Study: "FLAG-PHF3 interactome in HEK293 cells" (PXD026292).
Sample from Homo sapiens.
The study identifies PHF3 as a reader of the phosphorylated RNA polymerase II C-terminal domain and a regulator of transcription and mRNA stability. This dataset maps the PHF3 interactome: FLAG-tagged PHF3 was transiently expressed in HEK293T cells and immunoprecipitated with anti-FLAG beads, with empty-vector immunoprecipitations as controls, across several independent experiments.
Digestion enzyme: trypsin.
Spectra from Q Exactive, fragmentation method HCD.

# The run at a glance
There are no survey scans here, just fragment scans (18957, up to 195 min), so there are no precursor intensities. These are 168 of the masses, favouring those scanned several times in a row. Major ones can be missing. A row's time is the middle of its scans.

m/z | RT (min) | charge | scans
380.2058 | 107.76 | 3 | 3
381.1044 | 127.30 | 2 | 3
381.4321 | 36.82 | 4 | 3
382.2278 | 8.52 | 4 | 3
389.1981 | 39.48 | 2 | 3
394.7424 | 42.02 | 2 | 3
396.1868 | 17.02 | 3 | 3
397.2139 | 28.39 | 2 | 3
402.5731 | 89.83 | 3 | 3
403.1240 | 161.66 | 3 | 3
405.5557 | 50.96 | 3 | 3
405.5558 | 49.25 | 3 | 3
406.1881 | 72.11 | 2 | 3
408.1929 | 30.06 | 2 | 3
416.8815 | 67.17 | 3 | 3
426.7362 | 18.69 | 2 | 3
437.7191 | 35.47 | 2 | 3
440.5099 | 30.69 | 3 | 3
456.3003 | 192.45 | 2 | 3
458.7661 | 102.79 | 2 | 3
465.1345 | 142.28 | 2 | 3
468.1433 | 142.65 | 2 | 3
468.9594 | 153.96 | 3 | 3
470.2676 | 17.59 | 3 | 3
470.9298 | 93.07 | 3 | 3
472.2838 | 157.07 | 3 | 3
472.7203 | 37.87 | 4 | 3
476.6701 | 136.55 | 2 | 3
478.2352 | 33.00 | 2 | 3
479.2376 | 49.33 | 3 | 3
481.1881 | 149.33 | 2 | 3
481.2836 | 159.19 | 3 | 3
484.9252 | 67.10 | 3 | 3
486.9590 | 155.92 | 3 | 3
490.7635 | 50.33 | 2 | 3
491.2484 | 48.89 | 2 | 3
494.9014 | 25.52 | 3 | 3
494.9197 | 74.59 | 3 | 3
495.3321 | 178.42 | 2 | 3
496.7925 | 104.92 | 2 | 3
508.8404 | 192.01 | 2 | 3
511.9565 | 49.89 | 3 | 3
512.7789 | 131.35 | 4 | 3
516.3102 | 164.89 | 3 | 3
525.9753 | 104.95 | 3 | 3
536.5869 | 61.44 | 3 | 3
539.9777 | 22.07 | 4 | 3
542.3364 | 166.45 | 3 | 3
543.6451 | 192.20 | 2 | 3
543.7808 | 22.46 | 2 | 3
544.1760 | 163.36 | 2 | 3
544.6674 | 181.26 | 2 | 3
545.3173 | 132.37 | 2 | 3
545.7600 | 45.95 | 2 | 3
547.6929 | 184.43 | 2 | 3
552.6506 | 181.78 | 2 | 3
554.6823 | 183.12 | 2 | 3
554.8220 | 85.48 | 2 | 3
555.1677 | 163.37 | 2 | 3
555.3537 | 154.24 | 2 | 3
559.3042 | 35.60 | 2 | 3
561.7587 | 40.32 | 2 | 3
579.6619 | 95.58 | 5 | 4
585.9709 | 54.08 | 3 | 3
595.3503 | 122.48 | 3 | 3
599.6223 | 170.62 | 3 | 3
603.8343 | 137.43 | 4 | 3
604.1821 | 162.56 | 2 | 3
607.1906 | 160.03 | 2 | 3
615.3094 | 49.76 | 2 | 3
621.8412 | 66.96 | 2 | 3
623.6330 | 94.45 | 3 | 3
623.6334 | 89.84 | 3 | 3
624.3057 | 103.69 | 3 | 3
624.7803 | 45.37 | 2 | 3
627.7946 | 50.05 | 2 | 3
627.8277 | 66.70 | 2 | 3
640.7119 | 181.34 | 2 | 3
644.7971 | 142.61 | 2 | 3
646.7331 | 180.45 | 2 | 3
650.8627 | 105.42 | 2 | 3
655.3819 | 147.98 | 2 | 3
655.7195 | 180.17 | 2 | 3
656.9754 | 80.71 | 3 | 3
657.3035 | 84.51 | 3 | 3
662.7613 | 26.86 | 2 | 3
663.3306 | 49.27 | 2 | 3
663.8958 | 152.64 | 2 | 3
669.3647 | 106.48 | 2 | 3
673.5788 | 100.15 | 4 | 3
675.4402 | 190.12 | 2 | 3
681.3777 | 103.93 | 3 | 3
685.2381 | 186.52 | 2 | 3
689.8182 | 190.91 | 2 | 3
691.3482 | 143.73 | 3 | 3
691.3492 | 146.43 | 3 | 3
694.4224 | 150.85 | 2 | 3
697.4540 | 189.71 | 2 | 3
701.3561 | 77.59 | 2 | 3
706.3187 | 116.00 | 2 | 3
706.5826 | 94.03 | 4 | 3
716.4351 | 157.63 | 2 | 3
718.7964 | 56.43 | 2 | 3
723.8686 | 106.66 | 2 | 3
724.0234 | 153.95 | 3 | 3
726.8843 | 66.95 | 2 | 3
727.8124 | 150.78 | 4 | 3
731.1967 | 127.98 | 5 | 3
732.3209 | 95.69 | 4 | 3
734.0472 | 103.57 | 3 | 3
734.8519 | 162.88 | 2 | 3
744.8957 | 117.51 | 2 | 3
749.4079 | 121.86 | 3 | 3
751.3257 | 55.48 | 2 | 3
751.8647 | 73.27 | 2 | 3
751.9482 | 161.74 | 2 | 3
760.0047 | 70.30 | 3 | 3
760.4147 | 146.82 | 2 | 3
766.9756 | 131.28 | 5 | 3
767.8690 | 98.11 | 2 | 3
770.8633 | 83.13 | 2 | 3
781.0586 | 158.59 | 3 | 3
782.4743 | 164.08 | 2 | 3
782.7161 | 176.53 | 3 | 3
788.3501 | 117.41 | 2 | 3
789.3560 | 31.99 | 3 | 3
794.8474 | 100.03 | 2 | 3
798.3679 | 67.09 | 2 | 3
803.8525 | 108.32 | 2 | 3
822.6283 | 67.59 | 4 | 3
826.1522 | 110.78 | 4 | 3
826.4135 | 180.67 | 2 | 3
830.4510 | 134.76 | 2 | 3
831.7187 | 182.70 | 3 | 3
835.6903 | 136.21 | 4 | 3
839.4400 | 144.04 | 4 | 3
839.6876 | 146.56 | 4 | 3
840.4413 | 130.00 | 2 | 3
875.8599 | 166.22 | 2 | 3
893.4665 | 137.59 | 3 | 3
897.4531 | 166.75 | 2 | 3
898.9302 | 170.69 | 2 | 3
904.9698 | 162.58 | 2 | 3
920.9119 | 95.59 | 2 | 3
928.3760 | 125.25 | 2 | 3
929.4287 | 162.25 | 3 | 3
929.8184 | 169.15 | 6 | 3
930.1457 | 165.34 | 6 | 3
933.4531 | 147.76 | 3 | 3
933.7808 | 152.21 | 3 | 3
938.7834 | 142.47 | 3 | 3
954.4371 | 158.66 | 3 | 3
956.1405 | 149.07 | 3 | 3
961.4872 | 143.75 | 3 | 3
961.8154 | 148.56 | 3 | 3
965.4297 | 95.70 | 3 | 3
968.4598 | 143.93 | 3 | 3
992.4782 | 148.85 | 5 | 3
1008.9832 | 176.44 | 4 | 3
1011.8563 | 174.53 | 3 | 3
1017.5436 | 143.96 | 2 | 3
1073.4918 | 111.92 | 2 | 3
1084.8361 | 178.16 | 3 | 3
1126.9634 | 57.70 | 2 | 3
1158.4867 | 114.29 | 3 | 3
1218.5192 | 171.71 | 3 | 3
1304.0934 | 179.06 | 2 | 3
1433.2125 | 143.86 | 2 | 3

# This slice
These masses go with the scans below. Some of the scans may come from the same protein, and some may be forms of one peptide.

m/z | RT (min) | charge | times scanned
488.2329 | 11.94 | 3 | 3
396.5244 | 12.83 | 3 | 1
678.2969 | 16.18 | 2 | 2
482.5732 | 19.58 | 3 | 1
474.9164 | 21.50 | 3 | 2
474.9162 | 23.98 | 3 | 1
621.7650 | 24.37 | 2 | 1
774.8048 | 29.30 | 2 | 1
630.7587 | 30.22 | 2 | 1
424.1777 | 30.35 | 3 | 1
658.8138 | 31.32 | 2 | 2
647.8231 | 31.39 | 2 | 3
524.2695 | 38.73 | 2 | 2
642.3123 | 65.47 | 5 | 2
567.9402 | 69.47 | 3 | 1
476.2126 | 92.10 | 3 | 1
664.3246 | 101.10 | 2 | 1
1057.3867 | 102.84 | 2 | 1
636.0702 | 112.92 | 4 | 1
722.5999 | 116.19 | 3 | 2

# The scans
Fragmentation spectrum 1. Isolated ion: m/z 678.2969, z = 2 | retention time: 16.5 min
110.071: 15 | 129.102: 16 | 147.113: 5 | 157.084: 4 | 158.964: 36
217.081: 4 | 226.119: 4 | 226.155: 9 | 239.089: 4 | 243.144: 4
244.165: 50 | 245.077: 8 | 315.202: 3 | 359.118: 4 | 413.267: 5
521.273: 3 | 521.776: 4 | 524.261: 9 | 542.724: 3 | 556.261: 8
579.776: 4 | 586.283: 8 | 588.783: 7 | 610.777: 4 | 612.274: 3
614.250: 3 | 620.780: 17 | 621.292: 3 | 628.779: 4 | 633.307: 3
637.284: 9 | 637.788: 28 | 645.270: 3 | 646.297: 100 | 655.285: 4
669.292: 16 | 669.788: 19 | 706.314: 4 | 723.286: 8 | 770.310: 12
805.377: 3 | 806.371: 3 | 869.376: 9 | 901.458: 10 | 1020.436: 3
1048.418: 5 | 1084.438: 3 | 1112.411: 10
Peak assignments:
147.113 → y_1
244.165 → y_2
315.202 → y_3
633.307 → y_6
770.310 → y_7
869.376 → y_8
556.261 → y_10++
620.780 → y_11++
245.077 → b_2
359.118 → b_3
586.283 → b_5
723.286 → b_6
1112.411 → b_10
129.102 → y_1-H2O
226.155 → y_2-H2O
706.314 → y_7-CH4SO
805.377 → y_8-CH4SO
524.261 → y_10-CH4SO++
588.783 → y_11-CH4SO++
612.274 → y_11-NH3++
217.081 → a_2
1084.438 → a_10
646.297 → precursor-CH4SO++
669.292 → precursor-H2O++
669.788 → precursor-NH3++
Sequence: DENKVDGM[+15.9949]NAPK with a sodium ion in place of a proton (+21.982 Da) (unlocalised)
ID confidence: strong
Protein: Eukaryotic translation initiation factor 4B (EIF4B, P23588)

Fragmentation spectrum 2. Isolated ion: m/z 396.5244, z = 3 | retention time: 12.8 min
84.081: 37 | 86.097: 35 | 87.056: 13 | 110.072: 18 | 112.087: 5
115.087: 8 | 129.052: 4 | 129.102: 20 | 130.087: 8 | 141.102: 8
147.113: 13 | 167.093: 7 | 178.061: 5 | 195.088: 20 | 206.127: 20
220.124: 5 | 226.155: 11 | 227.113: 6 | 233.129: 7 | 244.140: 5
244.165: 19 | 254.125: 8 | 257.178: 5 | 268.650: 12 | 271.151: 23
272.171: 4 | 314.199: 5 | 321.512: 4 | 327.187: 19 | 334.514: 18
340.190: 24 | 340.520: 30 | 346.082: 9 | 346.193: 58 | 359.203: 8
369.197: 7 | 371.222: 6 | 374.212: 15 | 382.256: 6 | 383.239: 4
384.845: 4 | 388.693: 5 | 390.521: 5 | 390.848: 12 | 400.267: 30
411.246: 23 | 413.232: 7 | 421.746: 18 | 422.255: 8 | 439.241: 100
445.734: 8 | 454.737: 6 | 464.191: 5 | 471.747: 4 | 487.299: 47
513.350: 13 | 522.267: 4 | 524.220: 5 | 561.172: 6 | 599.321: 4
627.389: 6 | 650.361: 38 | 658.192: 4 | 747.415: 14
Peak assignments:
147.113 → y_1
244.165 → y_2
400.267 → y_3
513.350 → y_4
257.178 → y_4++
627.389 → y_5
314.199 → y_5++
371.222 → y_6++
421.746 → y_7++
327.187 → y_8+++
346.193 → y_9+++
346.082 → b_3
561.172 → b_5
129.102 → y_1-H2O
130.087 → y_1-NH3
226.155 → y_2-H2O
382.256 → y_3-H2O
383.239 → y_3-NH3
413.232 → y_7-NH3++
658.192 → b_6-NH3
464.191 → b_8-NH3++
390.521 → precursor-H2O+++
390.848 → precursor-NH3+++
84.081 → immonium K-NH3
86.097 → immonium L/I
87.056 → immonium N
110.072 → immonium H
112.087 → immonium R-NH3
Sequence: C[+47.9847]GHTNNLRPK
ID confidence: strong
Protein: Ubiquitin-ribosomal protein eL40 fusion protein (UBA52, P62987)

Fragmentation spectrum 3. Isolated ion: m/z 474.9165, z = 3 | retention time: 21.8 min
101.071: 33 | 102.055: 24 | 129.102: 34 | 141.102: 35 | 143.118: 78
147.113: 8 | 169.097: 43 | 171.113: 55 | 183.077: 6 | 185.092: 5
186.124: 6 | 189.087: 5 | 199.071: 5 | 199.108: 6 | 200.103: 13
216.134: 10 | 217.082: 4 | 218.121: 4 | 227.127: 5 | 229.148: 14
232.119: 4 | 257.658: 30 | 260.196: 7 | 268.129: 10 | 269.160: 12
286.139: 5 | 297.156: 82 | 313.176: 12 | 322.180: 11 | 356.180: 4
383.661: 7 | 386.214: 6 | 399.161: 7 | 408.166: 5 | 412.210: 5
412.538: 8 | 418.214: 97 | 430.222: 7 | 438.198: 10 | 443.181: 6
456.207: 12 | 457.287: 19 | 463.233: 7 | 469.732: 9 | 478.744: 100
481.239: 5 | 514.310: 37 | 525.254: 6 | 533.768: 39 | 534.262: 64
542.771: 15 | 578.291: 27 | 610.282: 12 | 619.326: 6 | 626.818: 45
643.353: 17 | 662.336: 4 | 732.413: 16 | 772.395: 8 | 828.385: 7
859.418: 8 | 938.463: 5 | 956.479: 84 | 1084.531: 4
Peak assignments:
147.113 → y_1
457.287 → y_4
229.148 → y_4++
514.310 → y_5
257.658 → y_5++
643.353 → y_6
322.180 → y_6++
772.395 → y_7
430.222 → y_8++
956.479 → y_9
478.744 → y_9++
1084.531 → y_10
542.771 → y_10++
578.291 → y_11++
626.818 → y_12++
418.214 → y_12+++
662.336 → y_13++
171.113 → b_2
129.102 → y_1-H2O
313.176 → y_6-H2O++
938.463 → y_9-H2O
533.768 → y_10-H2O++
534.262 → y_10-NH3++
143.118 → a_2
141.102 → internal-AP-CO
169.097 → internal-AP
185.092 → internal-PS
189.087 → internal-SE-CO
199.071 → internal-SE-H2O
200.103 → internal-AQ
217.082 → internal-SE
297.156 → internal-PAQ
481.239 → internal-PAQPS
610.282 → internal-PAQPSE
101.071 → immonium Q
102.055 → immonium E
Sequence: VAPAQPSEEGPGRK
ID confidence: very strong
Protein: Eukaryotic translation initiation factor 4B (EIF4B, P23588)

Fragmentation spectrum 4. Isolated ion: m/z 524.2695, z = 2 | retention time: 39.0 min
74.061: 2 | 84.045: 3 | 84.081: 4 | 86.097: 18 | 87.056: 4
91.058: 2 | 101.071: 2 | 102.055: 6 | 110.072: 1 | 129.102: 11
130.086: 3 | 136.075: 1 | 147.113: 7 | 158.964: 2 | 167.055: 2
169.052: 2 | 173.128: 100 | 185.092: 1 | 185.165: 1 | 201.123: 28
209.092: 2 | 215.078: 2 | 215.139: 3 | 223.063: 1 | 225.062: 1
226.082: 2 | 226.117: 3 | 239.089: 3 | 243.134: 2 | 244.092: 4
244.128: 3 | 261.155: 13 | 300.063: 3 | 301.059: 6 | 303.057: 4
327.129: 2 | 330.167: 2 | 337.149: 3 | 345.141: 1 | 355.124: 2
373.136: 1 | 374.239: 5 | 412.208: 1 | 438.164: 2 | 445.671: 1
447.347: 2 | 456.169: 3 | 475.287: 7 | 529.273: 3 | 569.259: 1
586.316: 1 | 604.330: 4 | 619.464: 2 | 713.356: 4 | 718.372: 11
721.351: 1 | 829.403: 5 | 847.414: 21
Peak assignments:
147.113 → y_1
261.155 → y_2
374.239 → y_3
475.287 → y_4
604.330 → y_5
718.372 → y_6
847.414 → y_7
201.123 → b_2
330.167 → b_3
129.102 → y_1-H2O
130.086 → y_1-NH3
244.128 → y_2-NH3
586.316 → y_5-H2O
829.403 → y_7-H2O
173.128 → a_2
215.139 → internal-TL
226.082 → internal-EN-H2O
243.134 → internal-LE
244.092 → internal-EN
327.129 → internal-NET-H2O
345.141 → internal-NET
355.124 → internal-ENE-H2O
373.136 → internal-ENE
74.061 → immonium T
84.045 → immonium E-H2O
84.081 → immonium K-NH3
86.097 → immonium L/I
87.056 → immonium N
102.055 → immonium E
Sequence: SLENETLNK
ID confidence: very strong
Protein: Eukaryotic translation initiation factor 4B (EIF4B, P23588)

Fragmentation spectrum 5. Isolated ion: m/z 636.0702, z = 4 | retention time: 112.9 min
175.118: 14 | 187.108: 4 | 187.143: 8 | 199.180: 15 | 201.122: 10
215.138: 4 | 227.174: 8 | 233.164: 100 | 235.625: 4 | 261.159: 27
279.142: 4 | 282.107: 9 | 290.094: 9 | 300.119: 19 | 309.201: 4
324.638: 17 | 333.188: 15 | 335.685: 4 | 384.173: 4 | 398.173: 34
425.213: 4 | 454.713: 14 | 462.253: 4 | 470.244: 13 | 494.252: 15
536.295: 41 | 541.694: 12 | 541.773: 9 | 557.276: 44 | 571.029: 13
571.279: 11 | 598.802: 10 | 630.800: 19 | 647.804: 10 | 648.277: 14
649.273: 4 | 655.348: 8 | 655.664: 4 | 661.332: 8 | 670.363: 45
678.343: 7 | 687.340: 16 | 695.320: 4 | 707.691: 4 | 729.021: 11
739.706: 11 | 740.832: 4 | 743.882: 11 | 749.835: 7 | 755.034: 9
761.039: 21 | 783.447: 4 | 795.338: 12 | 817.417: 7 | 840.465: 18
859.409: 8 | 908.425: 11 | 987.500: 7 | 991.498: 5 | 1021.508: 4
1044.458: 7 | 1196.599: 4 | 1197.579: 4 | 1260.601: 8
Peak assignments:
175.118 → y_1
333.188 → y_3
470.244 → y_4
235.625 → y_4++
557.276 → y_5
279.142 → y_5++
670.363 → y_6
335.685 → y_6++
783.447 → y_7
840.465 → y_8
987.500 → y_9
494.252 → y_9++
1260.601 → y_12
630.800 → y_12++
687.340 → y_13++
743.882 → y_14++
817.417 → y_15++
991.498 → y_18++
661.332 → y_18+++
761.039 → y_21+++
571.029 → y_21++++
1197.579 → y_22++
261.159 → b_2
908.425 → b_8
454.713 → b_8++
462.253 → y_9-CH4SO++
1196.599 → y_12-CH4SO
598.802 → y_12-CH4SO++
655.348 → y_13-CH4SO++
678.343 → y_13-H2O++
233.164 → a_2
199.180 → internal-II-CO
201.122 → internal-IS
227.174 → internal-II
282.107 → internal-PSD-H2O
300.119 → internal-PSD
571.279 → y_21++++ M+1
Sequence: FLPSDPNHFIIGTDM[+15.9949]GLISHGTR
ID confidence: very strong
Protein: Cytoplasmic dynein 2 intermediate chain 1 (DYNC2I1, Q8WVS4)

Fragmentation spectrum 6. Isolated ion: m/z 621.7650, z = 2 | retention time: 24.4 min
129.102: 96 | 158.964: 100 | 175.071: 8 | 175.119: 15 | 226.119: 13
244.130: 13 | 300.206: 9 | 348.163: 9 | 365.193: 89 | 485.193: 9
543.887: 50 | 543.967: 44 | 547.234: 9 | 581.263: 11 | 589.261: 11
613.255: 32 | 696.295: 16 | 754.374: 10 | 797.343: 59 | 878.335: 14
Peak assignments:
175.119 → y_1
365.193 → y_2
581.263 → y_4
696.295 → y_5
797.343 → y_6
547.234 → b_5
878.335 → b_8
348.163 → y_2-NH3
175.071 → a_2
613.255 → precursor-NH3++
244.130 → internal-DK
Sequence: DSDKTDTDW[+3.9949]R
ID confidence: strong
Protein: Eukaryotic translation initiation factor 4B (EIF4B, P23588)

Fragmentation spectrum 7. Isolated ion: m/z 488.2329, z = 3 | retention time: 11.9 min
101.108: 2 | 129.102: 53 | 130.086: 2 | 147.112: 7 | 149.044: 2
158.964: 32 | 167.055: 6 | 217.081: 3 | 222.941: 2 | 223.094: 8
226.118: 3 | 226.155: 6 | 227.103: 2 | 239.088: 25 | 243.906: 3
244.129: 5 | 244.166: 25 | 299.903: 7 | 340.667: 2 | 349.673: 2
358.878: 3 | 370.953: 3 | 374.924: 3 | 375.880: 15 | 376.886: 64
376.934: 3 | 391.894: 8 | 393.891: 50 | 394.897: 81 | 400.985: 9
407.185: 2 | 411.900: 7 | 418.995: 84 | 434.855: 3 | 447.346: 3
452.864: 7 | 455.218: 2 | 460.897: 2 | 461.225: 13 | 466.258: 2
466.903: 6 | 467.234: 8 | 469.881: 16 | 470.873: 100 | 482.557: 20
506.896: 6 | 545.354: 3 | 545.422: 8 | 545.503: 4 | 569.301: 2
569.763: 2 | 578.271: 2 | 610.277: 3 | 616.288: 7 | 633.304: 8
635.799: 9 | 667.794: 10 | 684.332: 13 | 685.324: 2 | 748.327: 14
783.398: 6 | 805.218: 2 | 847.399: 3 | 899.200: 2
Relative to scan 1, this peptide measures about 107.10 Da heavier. The peaks in common include that scan's y_1, y_2 and y_6.
Peak assignments:
147.112 → y_1
244.166 → y_2
633.304 → y_6
748.327 → y_7
847.399 → y_8
667.794 → y_12++
244.129 → b_2
616.288 → b_5
610.277 → b_11++
129.102 → y_1-H2O
130.086 → y_1-NH3
226.155 → y_2-H2O
569.301 → y_6-CH4SO
684.332 → y_7-CH4SO
783.398 → y_8-CH4SO
635.799 → y_12-CH4SO++
226.118 → b_2-H2O
227.103 → b_2-NH3
349.673 → b_6-NH3++
407.185 → b_7-NH3++
101.108 → a_1
482.557 → precursor-NH3+++
Sequence: KDEN[+0.9840]KVDGM[+15.9949]NAPK
ID confidence: strong
Protein: Eukaryotic translation initiation factor 4B (EIF4B, P23588)

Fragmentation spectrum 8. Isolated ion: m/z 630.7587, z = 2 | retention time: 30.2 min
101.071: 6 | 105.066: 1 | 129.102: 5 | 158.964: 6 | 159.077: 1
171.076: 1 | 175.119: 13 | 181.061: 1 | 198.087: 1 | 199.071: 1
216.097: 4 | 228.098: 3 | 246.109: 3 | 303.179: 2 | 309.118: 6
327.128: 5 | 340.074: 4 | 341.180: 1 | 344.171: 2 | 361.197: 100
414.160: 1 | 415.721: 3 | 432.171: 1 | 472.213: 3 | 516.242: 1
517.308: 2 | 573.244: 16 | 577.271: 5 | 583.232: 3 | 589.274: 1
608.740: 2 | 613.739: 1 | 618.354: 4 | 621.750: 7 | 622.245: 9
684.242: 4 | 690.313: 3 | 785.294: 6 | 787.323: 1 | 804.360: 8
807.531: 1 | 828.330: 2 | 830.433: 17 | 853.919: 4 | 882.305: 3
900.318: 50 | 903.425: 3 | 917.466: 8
Peak assignments:
175.119 → y_1
361.197 → y_2
577.271 → y_4
340.074 → b_3
684.242 → b_6
785.294 → b_7
900.318 → b_8
344.171 → y_2-NH3
903.425 → y_7-H2O
882.305 → b_8-H2O
621.750 → precursor-H2O++
622.245 → precursor-NH3++
Sequence: DSDKTDTDWR with a sodium ion in place of a proton (+21.982 Da) (unlocalised)
ID confidence: strong
Protein: Eukaryotic translation initiation factor 4B (EIF4B, P23588)

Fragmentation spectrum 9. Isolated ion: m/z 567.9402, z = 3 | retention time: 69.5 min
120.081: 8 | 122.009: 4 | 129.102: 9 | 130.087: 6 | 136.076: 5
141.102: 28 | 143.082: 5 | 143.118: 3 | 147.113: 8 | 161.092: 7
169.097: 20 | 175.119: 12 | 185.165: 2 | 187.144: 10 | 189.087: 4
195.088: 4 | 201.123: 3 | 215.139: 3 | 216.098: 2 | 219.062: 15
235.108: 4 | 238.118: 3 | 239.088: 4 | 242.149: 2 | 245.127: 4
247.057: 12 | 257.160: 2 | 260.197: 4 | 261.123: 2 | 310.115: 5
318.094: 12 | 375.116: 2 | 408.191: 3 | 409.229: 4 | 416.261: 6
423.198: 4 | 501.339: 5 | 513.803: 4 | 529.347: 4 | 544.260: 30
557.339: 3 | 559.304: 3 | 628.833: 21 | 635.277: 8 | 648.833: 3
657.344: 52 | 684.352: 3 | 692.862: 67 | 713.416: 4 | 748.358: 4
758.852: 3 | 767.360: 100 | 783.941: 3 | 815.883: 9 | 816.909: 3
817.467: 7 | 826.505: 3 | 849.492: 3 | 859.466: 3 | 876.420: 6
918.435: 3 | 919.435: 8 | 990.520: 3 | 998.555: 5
Peak assignments:
175.119 → y_1
416.261 → y_4
529.347 → y_5
628.833 → y_11++
657.344 → y_12++
692.862 → y_13++
767.360 → y_14++
815.883 → y_15++
544.260 → y_15+++
169.097 → b_2
318.094 → b_3
257.160 → y_2-NH3
648.833 → y_12-NH3++
684.352 → y_13-NH3++
758.852 → y_14-NH3++
141.102 → a_2
143.082 → internal-AA
219.062 → internal-PC[+45.9877]-CO
242.149 → internal-AAV
247.057 → internal-PC[+45.9877]
375.116 → internal-PC[+45.9877]AG
Sequence: APC[+45.9877]AGPSREEELAAVR
ID confidence: very strong
Protein: Multiple myeloma tumor-associated protein 2 (MMTAG2, Q9BU76)
Apparently also in the isolation window: HGDLPDIQIK (2+, m/z 568.31): y_1 147.113, b_2 195.088, y_2 260.197, b_3 310.115, b_4 423.198, y_4 501.339, b_6 635.277, y_6 713.416, b_7 748.358, y_7 826.505, b_8 876.420, y_9 998.555

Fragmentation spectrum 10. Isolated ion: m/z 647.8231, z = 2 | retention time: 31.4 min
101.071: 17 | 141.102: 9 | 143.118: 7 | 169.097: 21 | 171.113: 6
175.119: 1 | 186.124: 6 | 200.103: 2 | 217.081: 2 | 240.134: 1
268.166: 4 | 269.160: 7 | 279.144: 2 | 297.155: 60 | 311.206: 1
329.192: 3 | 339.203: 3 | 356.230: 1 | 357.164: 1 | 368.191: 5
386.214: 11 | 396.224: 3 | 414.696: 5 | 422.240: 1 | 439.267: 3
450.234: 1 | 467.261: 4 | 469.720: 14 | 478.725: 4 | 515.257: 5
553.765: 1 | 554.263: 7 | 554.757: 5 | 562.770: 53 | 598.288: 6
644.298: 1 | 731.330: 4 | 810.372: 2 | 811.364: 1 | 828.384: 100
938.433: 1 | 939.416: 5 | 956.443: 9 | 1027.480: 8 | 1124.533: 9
Against scan 3, the neutral mass is about 128.10 Da lighter. Shared peaks include scan 3's b_2. Moved by the same mass: that scan's y_4 to 329.192 (y_3 here), y_5 to 386.214 (y_4 here), y_6 to 515.257 (y_5 here), y_7 to 644.298 (y_6 here), y_9 to 828.384 (y_8 here).
Peak assignments:
175.119 → y_1
329.192 → y_3
386.214 → y_4
515.257 → y_5
644.298 → y_6
731.330 → y_7
828.384 → y_8
414.696 → y_8++
956.443 → y_9
478.725 → y_9++
1027.480 → y_10
1124.533 → y_11
562.770 → y_11++
598.288 → y_12++
171.113 → b_2
268.166 → b_3
339.203 → b_4
467.261 → b_5
357.164 → y_7-H2O++
810.372 → y_8-H2O
811.364 → y_8-NH3
938.433 → y_9-H2O
939.416 → y_9-NH3
469.720 → y_9-H2O++
553.765 → y_11-H2O++
450.234 → b_5-NH3
143.118 → a_2
311.206 → a_4
439.267 → a_5
141.102 → internal-AP-CO
169.097 → internal-AP
200.103 → internal-AQ
217.081 → internal-SE
240.134 → internal-APA
297.155 → internal-PAQ
368.191 → internal-APAQ
101.071 → immonium Q
Sequence: VAPAQPSEEGPGR
ID confidence: very strong
Protein: Eukaryotic translation initiation factor 4B (EIF4B, P23588)

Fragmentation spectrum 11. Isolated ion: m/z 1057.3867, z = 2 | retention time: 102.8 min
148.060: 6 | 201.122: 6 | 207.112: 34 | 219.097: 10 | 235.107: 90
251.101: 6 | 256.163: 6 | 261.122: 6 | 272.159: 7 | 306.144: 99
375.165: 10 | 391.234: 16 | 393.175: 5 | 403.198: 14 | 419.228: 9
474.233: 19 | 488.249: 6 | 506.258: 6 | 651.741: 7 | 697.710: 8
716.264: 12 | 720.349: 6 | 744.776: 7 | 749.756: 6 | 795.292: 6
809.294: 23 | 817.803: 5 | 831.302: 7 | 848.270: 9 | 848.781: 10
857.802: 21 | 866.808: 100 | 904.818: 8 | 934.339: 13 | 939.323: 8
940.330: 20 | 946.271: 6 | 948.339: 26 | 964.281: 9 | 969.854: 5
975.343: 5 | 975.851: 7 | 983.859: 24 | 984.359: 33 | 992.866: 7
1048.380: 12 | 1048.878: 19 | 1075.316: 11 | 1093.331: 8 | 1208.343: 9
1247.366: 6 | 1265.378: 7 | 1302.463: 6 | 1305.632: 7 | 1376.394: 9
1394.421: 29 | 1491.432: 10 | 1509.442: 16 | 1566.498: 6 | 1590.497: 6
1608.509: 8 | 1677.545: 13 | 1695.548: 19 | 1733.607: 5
Peak assignments:
148.060 → y_1
219.097 → y_2
964.281 → y_8
1093.331 → y_9
1208.343 → y_10
1394.421 → y_12
1509.442 → y_13
1608.509 → y_14
1695.548 → y_15
235.107 → b_2
306.144 → b_3
419.228 → b_4
506.258 → b_5
720.349 → b_7
946.271 → y_8-H2O
1075.316 → y_9-H2O
1376.394 → y_12-H2O
1491.432 → y_13-H2O
1590.497 → y_14-H2O
1677.545 → y_15-H2O
488.249 → b_5-H2O
207.112 → a_2
391.234 → a_4
1048.380 → precursor-H2O++
1048.878 → precursor-NH3++
201.122 → internal-LS
256.163 → internal-AAL
272.159 → internal-ALS
Sequence: YAALSVDGEDENEGEDYAE with a calcium ion in place of two protons (+37.947 Da); the site is not settled
ID confidence: strong
Protein: Eukaryotic translation initiation factor 4B (EIF4B, P23588)

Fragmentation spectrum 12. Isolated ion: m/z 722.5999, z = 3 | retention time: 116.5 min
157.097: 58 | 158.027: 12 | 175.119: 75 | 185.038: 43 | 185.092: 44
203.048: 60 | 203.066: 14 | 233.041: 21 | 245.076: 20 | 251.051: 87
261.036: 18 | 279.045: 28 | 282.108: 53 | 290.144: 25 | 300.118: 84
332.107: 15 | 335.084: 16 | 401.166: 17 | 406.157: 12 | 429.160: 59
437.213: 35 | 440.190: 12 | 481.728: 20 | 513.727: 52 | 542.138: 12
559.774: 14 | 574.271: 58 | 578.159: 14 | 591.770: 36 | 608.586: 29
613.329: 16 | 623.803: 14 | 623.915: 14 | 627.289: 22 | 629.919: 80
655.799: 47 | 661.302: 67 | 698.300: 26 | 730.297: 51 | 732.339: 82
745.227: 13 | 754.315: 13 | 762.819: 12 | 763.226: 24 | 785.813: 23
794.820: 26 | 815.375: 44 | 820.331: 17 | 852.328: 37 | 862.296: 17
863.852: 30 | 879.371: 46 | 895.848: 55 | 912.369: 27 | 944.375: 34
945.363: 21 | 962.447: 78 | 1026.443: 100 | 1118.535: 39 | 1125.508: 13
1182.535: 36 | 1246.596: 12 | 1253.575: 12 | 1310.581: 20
Peak assignments:
175.119 → y_1
290.144 → y_2
437.213 → y_3
574.271 → y_4
661.302 → y_5
732.339 → y_6
879.371 → y_7
440.190 → y_7++
1026.443 → y_8
513.727 → y_8++
1125.508 → y_9
1182.535 → y_10
591.770 → y_10++
1253.575 → y_11
627.289 → y_11++
1310.581 → y_12
655.799 → y_12++
730.297 → y_13++
794.820 → y_14++
852.328 → y_15++
895.848 → y_16++
944.375 → y_17++
629.919 → y_17+++
279.045 → b_2
578.159 → b_5
815.375 → y_7-CH4SO
962.447 → y_8-CH4SO
481.728 → y_8-CH4SO++
1118.535 → y_10-CH4SO
559.774 → y_10-CH4SO++
1246.596 → y_12-CH4SO
623.803 → y_12-CH4SO++
698.300 → y_13-CH4SO++
762.819 → y_14-CH4SO++
785.813 → y_14-H2O++
820.331 → y_15-CH4SO++
863.852 → y_16-CH4SO++
912.369 → y_17-CH4SO++
261.036 → b_2-H2O
251.051 → a_2
157.097 → internal-GV
185.092 → internal-PS
203.066 → internal-SD
245.076 → internal-DE
282.108 → internal-PSD-H2O
300.118 → internal-PSD
332.107 → internal-SDE
335.084 → internal-C[+45.9877]GAG
429.160 → internal-PSDE
Sequence: EC[+45.9877]PSDEC[+45.9877]GAGVFM[+15.9949]ASHFDR
ID confidence: very strong
Protein: Ubiquitin-ribosomal protein eS31 fusion protein (RPS27A, P62979)

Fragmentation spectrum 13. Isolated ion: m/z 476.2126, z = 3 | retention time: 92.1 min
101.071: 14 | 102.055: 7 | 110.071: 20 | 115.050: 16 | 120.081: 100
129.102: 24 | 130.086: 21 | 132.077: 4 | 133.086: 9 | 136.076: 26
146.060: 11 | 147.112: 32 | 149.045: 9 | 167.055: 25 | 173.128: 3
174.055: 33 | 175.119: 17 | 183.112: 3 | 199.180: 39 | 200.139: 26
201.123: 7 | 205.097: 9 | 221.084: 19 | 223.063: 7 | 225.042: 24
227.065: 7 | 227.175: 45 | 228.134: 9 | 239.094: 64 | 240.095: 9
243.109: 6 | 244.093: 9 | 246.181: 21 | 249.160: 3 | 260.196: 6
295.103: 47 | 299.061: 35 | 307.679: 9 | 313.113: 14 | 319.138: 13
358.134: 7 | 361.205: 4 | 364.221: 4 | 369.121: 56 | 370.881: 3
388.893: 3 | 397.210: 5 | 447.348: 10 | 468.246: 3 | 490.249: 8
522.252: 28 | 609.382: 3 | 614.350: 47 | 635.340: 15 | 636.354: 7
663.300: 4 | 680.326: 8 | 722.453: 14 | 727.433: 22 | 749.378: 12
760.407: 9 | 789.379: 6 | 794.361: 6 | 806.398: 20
Peak assignments:
147.112 → y_1
246.181 → y_2
361.205 → y_3
490.249 → y_4
680.326 → y_5
794.361 → y_6
115.050 → b_2
243.109 → b_3
358.134 → b_4
129.102 → y_1-H2O
130.086 → y_1-NH3
663.300 → y_5-NH3
101.071 → immonium Q
102.055 → immonium E
120.081 → immonium F
Sequence: GGQDQFNW[+3.9949]EDVK
ID confidence: strong
Protein: Multiple myeloma tumor-associated protein 2 (MMTAG2, Q9BU76)

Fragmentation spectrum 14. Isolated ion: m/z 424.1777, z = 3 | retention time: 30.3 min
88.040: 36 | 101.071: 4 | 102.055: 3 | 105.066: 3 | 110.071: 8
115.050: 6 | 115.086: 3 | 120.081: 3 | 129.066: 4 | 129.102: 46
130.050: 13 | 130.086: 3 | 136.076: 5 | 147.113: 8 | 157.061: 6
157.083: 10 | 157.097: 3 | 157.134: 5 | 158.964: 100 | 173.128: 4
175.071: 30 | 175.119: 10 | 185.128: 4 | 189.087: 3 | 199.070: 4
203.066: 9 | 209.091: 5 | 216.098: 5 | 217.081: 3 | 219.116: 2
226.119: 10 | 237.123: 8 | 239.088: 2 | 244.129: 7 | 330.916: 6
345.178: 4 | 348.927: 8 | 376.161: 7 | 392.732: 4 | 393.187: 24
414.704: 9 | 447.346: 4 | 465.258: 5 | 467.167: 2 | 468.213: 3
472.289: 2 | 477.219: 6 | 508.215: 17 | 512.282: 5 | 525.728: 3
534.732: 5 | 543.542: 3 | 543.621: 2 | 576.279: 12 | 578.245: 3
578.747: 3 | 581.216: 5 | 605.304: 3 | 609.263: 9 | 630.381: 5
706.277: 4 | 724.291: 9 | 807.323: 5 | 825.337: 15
Against scan 6, the neutral mass is about 28.00 Da heavier. Recurring here: that scan's y_1. Shifted by that mass: that scan's y_2 to 393.187, y_4 to 609.263, y_5 to 724.291, y_6 to 825.337.
Peak assignments:
175.119 → y_1
393.187 → y_2
508.215 → y_3
609.263 → y_4
724.291 → y_5
825.337 → y_6
477.219 → y_7++
534.732 → y_8++
578.245 → y_9++
203.066 → b_2
376.161 → y_2-NH3
706.277 → y_5-H2O
807.323 → y_6-H2O
468.213 → y_7-H2O++
525.728 → y_8-H2O++
88.040 → a_1
175.071 → a_2
345.178 → internal-DKT
578.747 → y_9++ M+1
Sequence: DSDKTDTDW[+31.9898]R
ID confidence: strong
Protein: Eukaryotic translation initiation factor 4B (EIF4B, P23588)

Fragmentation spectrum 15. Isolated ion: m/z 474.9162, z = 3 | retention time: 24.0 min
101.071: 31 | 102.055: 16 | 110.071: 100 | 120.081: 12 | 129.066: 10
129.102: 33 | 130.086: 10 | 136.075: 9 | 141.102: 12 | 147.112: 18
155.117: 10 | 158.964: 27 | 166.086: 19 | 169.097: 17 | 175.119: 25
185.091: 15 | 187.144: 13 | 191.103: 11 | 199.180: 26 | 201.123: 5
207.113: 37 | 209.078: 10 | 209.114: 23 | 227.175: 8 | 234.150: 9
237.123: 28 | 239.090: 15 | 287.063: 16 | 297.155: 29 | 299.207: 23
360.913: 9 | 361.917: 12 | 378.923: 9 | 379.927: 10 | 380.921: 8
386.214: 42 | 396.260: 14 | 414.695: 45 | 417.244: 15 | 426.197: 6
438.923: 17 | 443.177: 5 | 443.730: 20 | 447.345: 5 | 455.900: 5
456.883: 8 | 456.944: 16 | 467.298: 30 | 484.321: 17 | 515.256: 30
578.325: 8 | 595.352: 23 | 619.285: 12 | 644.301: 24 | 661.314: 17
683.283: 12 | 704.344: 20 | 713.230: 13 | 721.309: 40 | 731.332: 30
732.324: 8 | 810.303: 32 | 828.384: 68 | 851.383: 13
Relative to scan 10, the neutral mass is about 128.10 Da heavier. Recurring here: that scan's y_1, y_4, y_5, y_6, y_7, y_8 and y_8++. Shifted by that mass: that scan's b_2 to 299.207 (b_3 here), b_3 to 396.260 (b_4 here), b_4 to 467.298 (b_5 here), b_5 to 595.352 (b_6 here).
Peak assignments:
175.119 → y_1
386.214 → y_4
515.256 → y_5
644.301 → y_6
731.332 → y_7
828.384 → y_8
414.695 → y_8++
299.207 → b_3
396.260 → b_4
467.298 → b_5
234.150 → b_5++
595.352 → b_6
141.102 → b_3-H2O++
578.325 → b_6-NH3
297.155 → internal-PAQ
443.177 → internal-PSEE
101.071 → immonium Q
102.055 → immonium E
Sequence: KVAPAQPSEEGPGR
ID confidence: very strong
Protein: Eukaryotic translation initiation factor 4B (EIF4B, P23588)

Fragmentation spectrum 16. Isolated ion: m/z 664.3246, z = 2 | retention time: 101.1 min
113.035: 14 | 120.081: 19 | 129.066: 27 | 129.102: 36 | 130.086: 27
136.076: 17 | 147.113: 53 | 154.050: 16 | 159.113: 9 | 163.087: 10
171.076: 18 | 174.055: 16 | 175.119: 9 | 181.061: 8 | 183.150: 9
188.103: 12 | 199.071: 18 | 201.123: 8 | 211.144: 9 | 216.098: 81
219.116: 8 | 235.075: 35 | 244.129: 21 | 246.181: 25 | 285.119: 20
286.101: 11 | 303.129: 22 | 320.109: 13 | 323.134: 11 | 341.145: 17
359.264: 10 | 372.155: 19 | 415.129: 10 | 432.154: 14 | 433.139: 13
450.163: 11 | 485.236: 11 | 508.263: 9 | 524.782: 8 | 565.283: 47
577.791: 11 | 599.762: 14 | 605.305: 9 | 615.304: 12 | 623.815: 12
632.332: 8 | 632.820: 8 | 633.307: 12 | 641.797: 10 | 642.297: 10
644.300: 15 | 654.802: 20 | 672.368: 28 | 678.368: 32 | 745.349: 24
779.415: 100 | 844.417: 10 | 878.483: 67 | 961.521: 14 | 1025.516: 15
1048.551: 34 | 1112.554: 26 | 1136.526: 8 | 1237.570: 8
Peak assignments:
147.113 → y_1
246.181 → y_2
359.264 → y_3
508.263 → y_4
565.283 → y_5
678.368 → y_6
779.415 → y_7
878.483 → y_8
1025.516 → y_9
1112.554 → y_10
216.098 → b_2
303.129 → b_3
450.163 → b_4
129.102 → y_1-H2O
130.086 → y_1-NH3
961.521 → y_9-CH4SO
1048.551 → y_10-CH4SO
199.071 → b_2-NH3
285.119 → b_3-H2O
286.101 → b_3-NH3
432.154 → b_4-H2O
433.139 → b_4-NH3
485.236 → b_5-CH4SO
745.349 → b_7-H2O
188.103 → a_2
201.123 → internal-VT
235.075 → internal-SM[+15.9949]
320.109 → internal-LGC[+45.9877]
Sequence: TNSM[+15.9949]VTLGC[+45.9877]LVK
ID confidence: very strong

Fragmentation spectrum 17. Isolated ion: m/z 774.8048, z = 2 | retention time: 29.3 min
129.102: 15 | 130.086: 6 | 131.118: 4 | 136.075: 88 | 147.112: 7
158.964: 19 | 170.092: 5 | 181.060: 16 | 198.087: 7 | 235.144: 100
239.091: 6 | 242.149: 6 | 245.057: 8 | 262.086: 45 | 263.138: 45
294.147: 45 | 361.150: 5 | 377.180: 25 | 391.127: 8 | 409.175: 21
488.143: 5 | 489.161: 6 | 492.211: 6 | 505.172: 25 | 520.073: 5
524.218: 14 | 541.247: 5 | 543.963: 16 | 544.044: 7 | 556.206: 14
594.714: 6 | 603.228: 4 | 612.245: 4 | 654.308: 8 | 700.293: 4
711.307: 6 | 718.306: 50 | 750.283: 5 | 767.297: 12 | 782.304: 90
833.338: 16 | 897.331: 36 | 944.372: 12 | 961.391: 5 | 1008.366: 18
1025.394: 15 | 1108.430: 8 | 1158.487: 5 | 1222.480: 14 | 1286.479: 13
Peak assignments:
147.112 → y_1
556.206 → y_4
782.304 → y_6
897.331 → y_7
1025.394 → y_8
1286.479 → y_10
263.138 → b_2
377.180 → b_3
524.218 → b_4
767.297 → b_6
129.102 → y_1-H2O
130.086 → y_1-NH3
1008.366 → y_8-NH3
1108.430 → y_9-CH4SO
750.283 → b_6-NH3
235.144 → a_2
262.086 → internal-NM[+15.9949]
361.150 → internal-VNM[+15.9949]
391.127 → internal-M[+15.9949]QD
505.172 → internal-NM[+15.9949]QD
136.075 → immonium Y
Sequence: YVNM[+15.9949]QDPEMDM[+31.9898]K
ID confidence: weak
Competing matches: YVNM[+15.9949]QDPEM[+31.9898]DMK (weak)
The site of the modification is ambiguous.
Protein: NADH dehydrogenase [ubiquinone] iron-sulfur protein 8, mitochondrial (NDUFS8, O00217)

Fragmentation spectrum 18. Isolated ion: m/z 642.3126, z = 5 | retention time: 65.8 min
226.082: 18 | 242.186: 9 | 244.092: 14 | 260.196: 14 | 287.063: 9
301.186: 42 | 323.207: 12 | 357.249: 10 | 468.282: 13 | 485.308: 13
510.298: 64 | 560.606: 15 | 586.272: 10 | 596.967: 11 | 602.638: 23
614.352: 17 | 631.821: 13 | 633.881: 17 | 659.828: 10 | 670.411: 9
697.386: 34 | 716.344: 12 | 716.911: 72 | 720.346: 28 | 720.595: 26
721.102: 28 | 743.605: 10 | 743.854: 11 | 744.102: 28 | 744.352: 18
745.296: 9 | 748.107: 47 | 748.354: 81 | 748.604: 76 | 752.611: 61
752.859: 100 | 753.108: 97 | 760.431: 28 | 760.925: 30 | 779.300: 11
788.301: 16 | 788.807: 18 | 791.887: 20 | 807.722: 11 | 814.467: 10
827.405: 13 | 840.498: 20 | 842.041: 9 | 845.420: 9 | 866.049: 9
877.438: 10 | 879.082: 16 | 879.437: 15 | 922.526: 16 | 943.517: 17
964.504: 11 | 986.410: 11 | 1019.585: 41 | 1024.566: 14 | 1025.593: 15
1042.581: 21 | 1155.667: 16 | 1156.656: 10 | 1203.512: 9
Peak assignments:
260.196 → y_2
357.249 → y_3
485.308 → y_4
697.386 → y_6
922.526 → y_8
1019.585 → y_9
510.298 → y_9++
716.911 → y_13++
760.431 → y_14++
602.638 → y_16+++
807.722 → y_21+++
845.420 → y_22+++
242.186 → y_2-H2O
468.282 → y_4-NH3
323.207 → internal-KPP
Sequence: SLENETLNKEEDC[+45.9877]HSPTSKPPKPDQPLK
ID confidence: strong
Protein: Eukaryotic translation initiation factor 4B (EIF4B, P23588)

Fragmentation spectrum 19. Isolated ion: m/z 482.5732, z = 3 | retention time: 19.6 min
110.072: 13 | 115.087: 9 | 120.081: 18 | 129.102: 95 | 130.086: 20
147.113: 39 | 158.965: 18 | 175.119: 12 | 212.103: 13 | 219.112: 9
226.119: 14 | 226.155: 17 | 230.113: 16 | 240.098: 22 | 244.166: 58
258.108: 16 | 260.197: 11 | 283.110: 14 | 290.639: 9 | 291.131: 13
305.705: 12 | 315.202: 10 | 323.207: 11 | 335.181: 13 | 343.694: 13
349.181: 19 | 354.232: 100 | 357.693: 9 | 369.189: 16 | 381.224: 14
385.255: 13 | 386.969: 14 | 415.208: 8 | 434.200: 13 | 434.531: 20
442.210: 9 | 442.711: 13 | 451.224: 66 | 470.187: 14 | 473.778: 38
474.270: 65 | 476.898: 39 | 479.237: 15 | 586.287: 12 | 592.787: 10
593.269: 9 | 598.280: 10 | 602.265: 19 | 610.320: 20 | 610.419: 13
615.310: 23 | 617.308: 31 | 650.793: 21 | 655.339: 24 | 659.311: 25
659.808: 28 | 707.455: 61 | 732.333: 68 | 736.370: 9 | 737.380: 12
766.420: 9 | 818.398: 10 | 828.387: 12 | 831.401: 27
Relative to scan 7, this peptide measures about 16.98 Da lighter. The peaks in common include scan 7's y_1 and y_2. Moved by the same mass, divided by the ion's charge: that scan's y_12++ to 659.311.
Peak assignments:
147.113 → y_1
244.166 → y_2
315.202 → y_3
617.308 → y_6
732.333 → y_7
831.401 → y_8
659.311 → y_12++
615.310 → b_5
357.693 → b_6++
415.208 → b_7++
129.102 → y_1-H2O
130.086 → y_1-NH3
226.155 → y_2-H2O
592.787 → y_11-H2O++
650.793 → y_12-NH3++
226.119 → b_2-H2O
470.187 → b_4-NH3
598.280 → b_5-NH3
349.181 → b_6-NH3++
593.269 → b_11-NH3++
476.898 → precursor-NH3+++
659.808 → y_12++ M+1
Sequence: KDENKVDGMNAPK
ID confidence: very strong
Protein: Eukaryotic translation initiation factor 4B (EIF4B, P23588)

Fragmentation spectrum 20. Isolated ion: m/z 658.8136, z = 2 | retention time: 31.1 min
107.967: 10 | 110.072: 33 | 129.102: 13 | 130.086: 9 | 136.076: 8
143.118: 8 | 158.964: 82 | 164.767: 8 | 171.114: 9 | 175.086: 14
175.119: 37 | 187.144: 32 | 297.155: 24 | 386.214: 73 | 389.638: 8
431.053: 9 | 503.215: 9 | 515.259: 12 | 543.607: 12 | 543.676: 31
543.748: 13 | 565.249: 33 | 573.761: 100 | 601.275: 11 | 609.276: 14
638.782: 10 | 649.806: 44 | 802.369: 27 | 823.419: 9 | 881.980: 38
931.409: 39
Peak assignments:
175.119 → y_1
386.214 → y_4
515.259 → y_5
573.761 → y_11++
609.276 → y_12++
171.114 → b_2
802.369 → b_8
931.409 → b_9
565.249 → y_11-NH3++
143.118 → a_2
649.806 → precursor-H2O++
297.155 → internal-PAQ
Sequence: VAPAQPSEEGPGR and a sodium ion in place of a proton (+21.982 Da), position not fixed by the fragments
ID confidence: very weak
Protein: Eukaryotic translation initiation factor 4B (EIF4B, P23588), if the peptide is right

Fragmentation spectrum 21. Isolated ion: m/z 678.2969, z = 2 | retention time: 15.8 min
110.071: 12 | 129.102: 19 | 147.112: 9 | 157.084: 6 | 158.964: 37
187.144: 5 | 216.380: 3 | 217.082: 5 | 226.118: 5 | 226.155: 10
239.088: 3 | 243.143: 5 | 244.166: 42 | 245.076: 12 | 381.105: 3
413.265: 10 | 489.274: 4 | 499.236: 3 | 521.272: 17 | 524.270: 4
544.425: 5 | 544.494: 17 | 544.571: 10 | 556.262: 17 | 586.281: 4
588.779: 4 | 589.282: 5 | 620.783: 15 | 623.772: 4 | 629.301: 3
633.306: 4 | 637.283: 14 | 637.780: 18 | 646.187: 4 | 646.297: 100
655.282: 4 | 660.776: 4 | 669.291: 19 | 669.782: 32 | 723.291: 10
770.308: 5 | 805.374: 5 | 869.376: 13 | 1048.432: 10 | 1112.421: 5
The same precursor as scan 1. The peaks in common include that scan's b_10, y_1, y_2, y_6, y_7, y_8, y_10++ and y_11++.
Peak assignments:
147.112 → y_1
244.166 → y_2
633.306 → y_6
770.308 → y_7
869.376 → y_8
499.236 → y_9++
556.262 → y_10++
620.783 → y_11++
245.076 → b_2
586.281 → b_5
723.291 → b_6
1112.421 → b_10
129.102 → y_1-H2O
226.155 → y_2-H2O
805.374 → y_8-CH4SO
588.779 → y_11-CH4SO++
1048.432 → b_10-CH4SO
217.082 → a_2
646.297 → precursor-CH4SO++
669.291 → precursor-H2O++
669.782 → precursor-NH3++
589.282 → y_11-CH4SO++ M+1
Sequence: DENKVDGM[+15.9949]NAPK, carrying a sodium ion in place of a proton (+21.982 Da) at an undetermined site
ID confidence: strong
Protein: Eukaryotic translation initiation factor 4B (EIF4B, P23588)

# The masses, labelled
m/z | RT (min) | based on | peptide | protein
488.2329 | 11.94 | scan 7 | KDEN[+0.9840]KVDGM[+15.9949]NAPK | EIF4B
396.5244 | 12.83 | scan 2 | C[+47.9847]GHTNNLRPK | UBA52
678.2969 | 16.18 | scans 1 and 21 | DENKVDGM[+15.9949]NAPK and a sodium ion in place of a proton (+21.982 Da), position not fixed by the fragments | EIF4B
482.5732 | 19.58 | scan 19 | KDENKVDGMNAPK | EIF4B
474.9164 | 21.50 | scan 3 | VAPAQPSEEGPGRK | EIF4B
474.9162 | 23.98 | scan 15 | KVAPAQPSEEGPGR | EIF4B
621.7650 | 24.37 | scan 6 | DSDKTDTDW[+3.9949]R | EIF4B
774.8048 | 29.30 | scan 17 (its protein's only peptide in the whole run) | YVNM[+15.9949]QDPEMDM[+31.9898]K (site uncertain) | NDUFS8 (rests on one peptide)
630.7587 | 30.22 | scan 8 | DSDKTDTDWR plus a sodium ion in place of a proton (+21.982 Da), site not determined | EIF4B
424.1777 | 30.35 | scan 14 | DSDKTDTDW[+31.9898]R | EIF4B
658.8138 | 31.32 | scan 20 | VAPAQPSEEGPGR with a sodium ion in place of a proton (+21.982 Da) (unlocalised) (only a guess) | EIF4B, if the peptide is right
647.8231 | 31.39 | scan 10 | VAPAQPSEEGPGR | EIF4B
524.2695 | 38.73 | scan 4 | SLENETLNK | EIF4B
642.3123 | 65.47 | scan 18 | SLENETLNKEEDC[+45.9877]HSPTSKPPKPDQPLK | EIF4B
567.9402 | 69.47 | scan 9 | APC[+45.9877]AGPSREEELAAVR | MMTAG2
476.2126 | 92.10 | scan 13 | GGQDQFNW[+3.9949]EDVK | MMTAG2
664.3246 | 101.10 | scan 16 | TNSM[+15.9949]VTLGC[+45.9877]LVK | -
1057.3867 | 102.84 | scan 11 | YAALSVDGEDENEGEDYAE, carrying a calcium ion in place of two protons (+37.947 Da) at an undetermined site | EIF4B
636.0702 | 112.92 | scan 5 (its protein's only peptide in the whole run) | FLPSDPNHFIIGTDM[+15.9949]GLISHGTR | DYNC2I1 (rests on one peptide)
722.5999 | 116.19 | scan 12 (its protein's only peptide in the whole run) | EC[+45.9877]PSDEC[+45.9877]GAGVFM[+15.9949]ASHFDR | RPS27A (rests on one peptide)

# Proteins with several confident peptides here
- Scans 1, 3, 4, 6, 7, 8, 10, 11, 14, 15, 18, 19 and 21: 9 peptides of Eukaryotic translation initiation factor 4B (EIF4B, P23588). These scans cover residues 191-200, 445-472, 511-537 and 593-611 of its 611 residues. Scan 20 may belong here too.
- Scans 9 and 13: 2 peptides of Multiple myeloma tumor-associated protein 2 (MMTAG2, Q9BU76). These scans cover residues 11-22 and 56-71 of its 263 residues.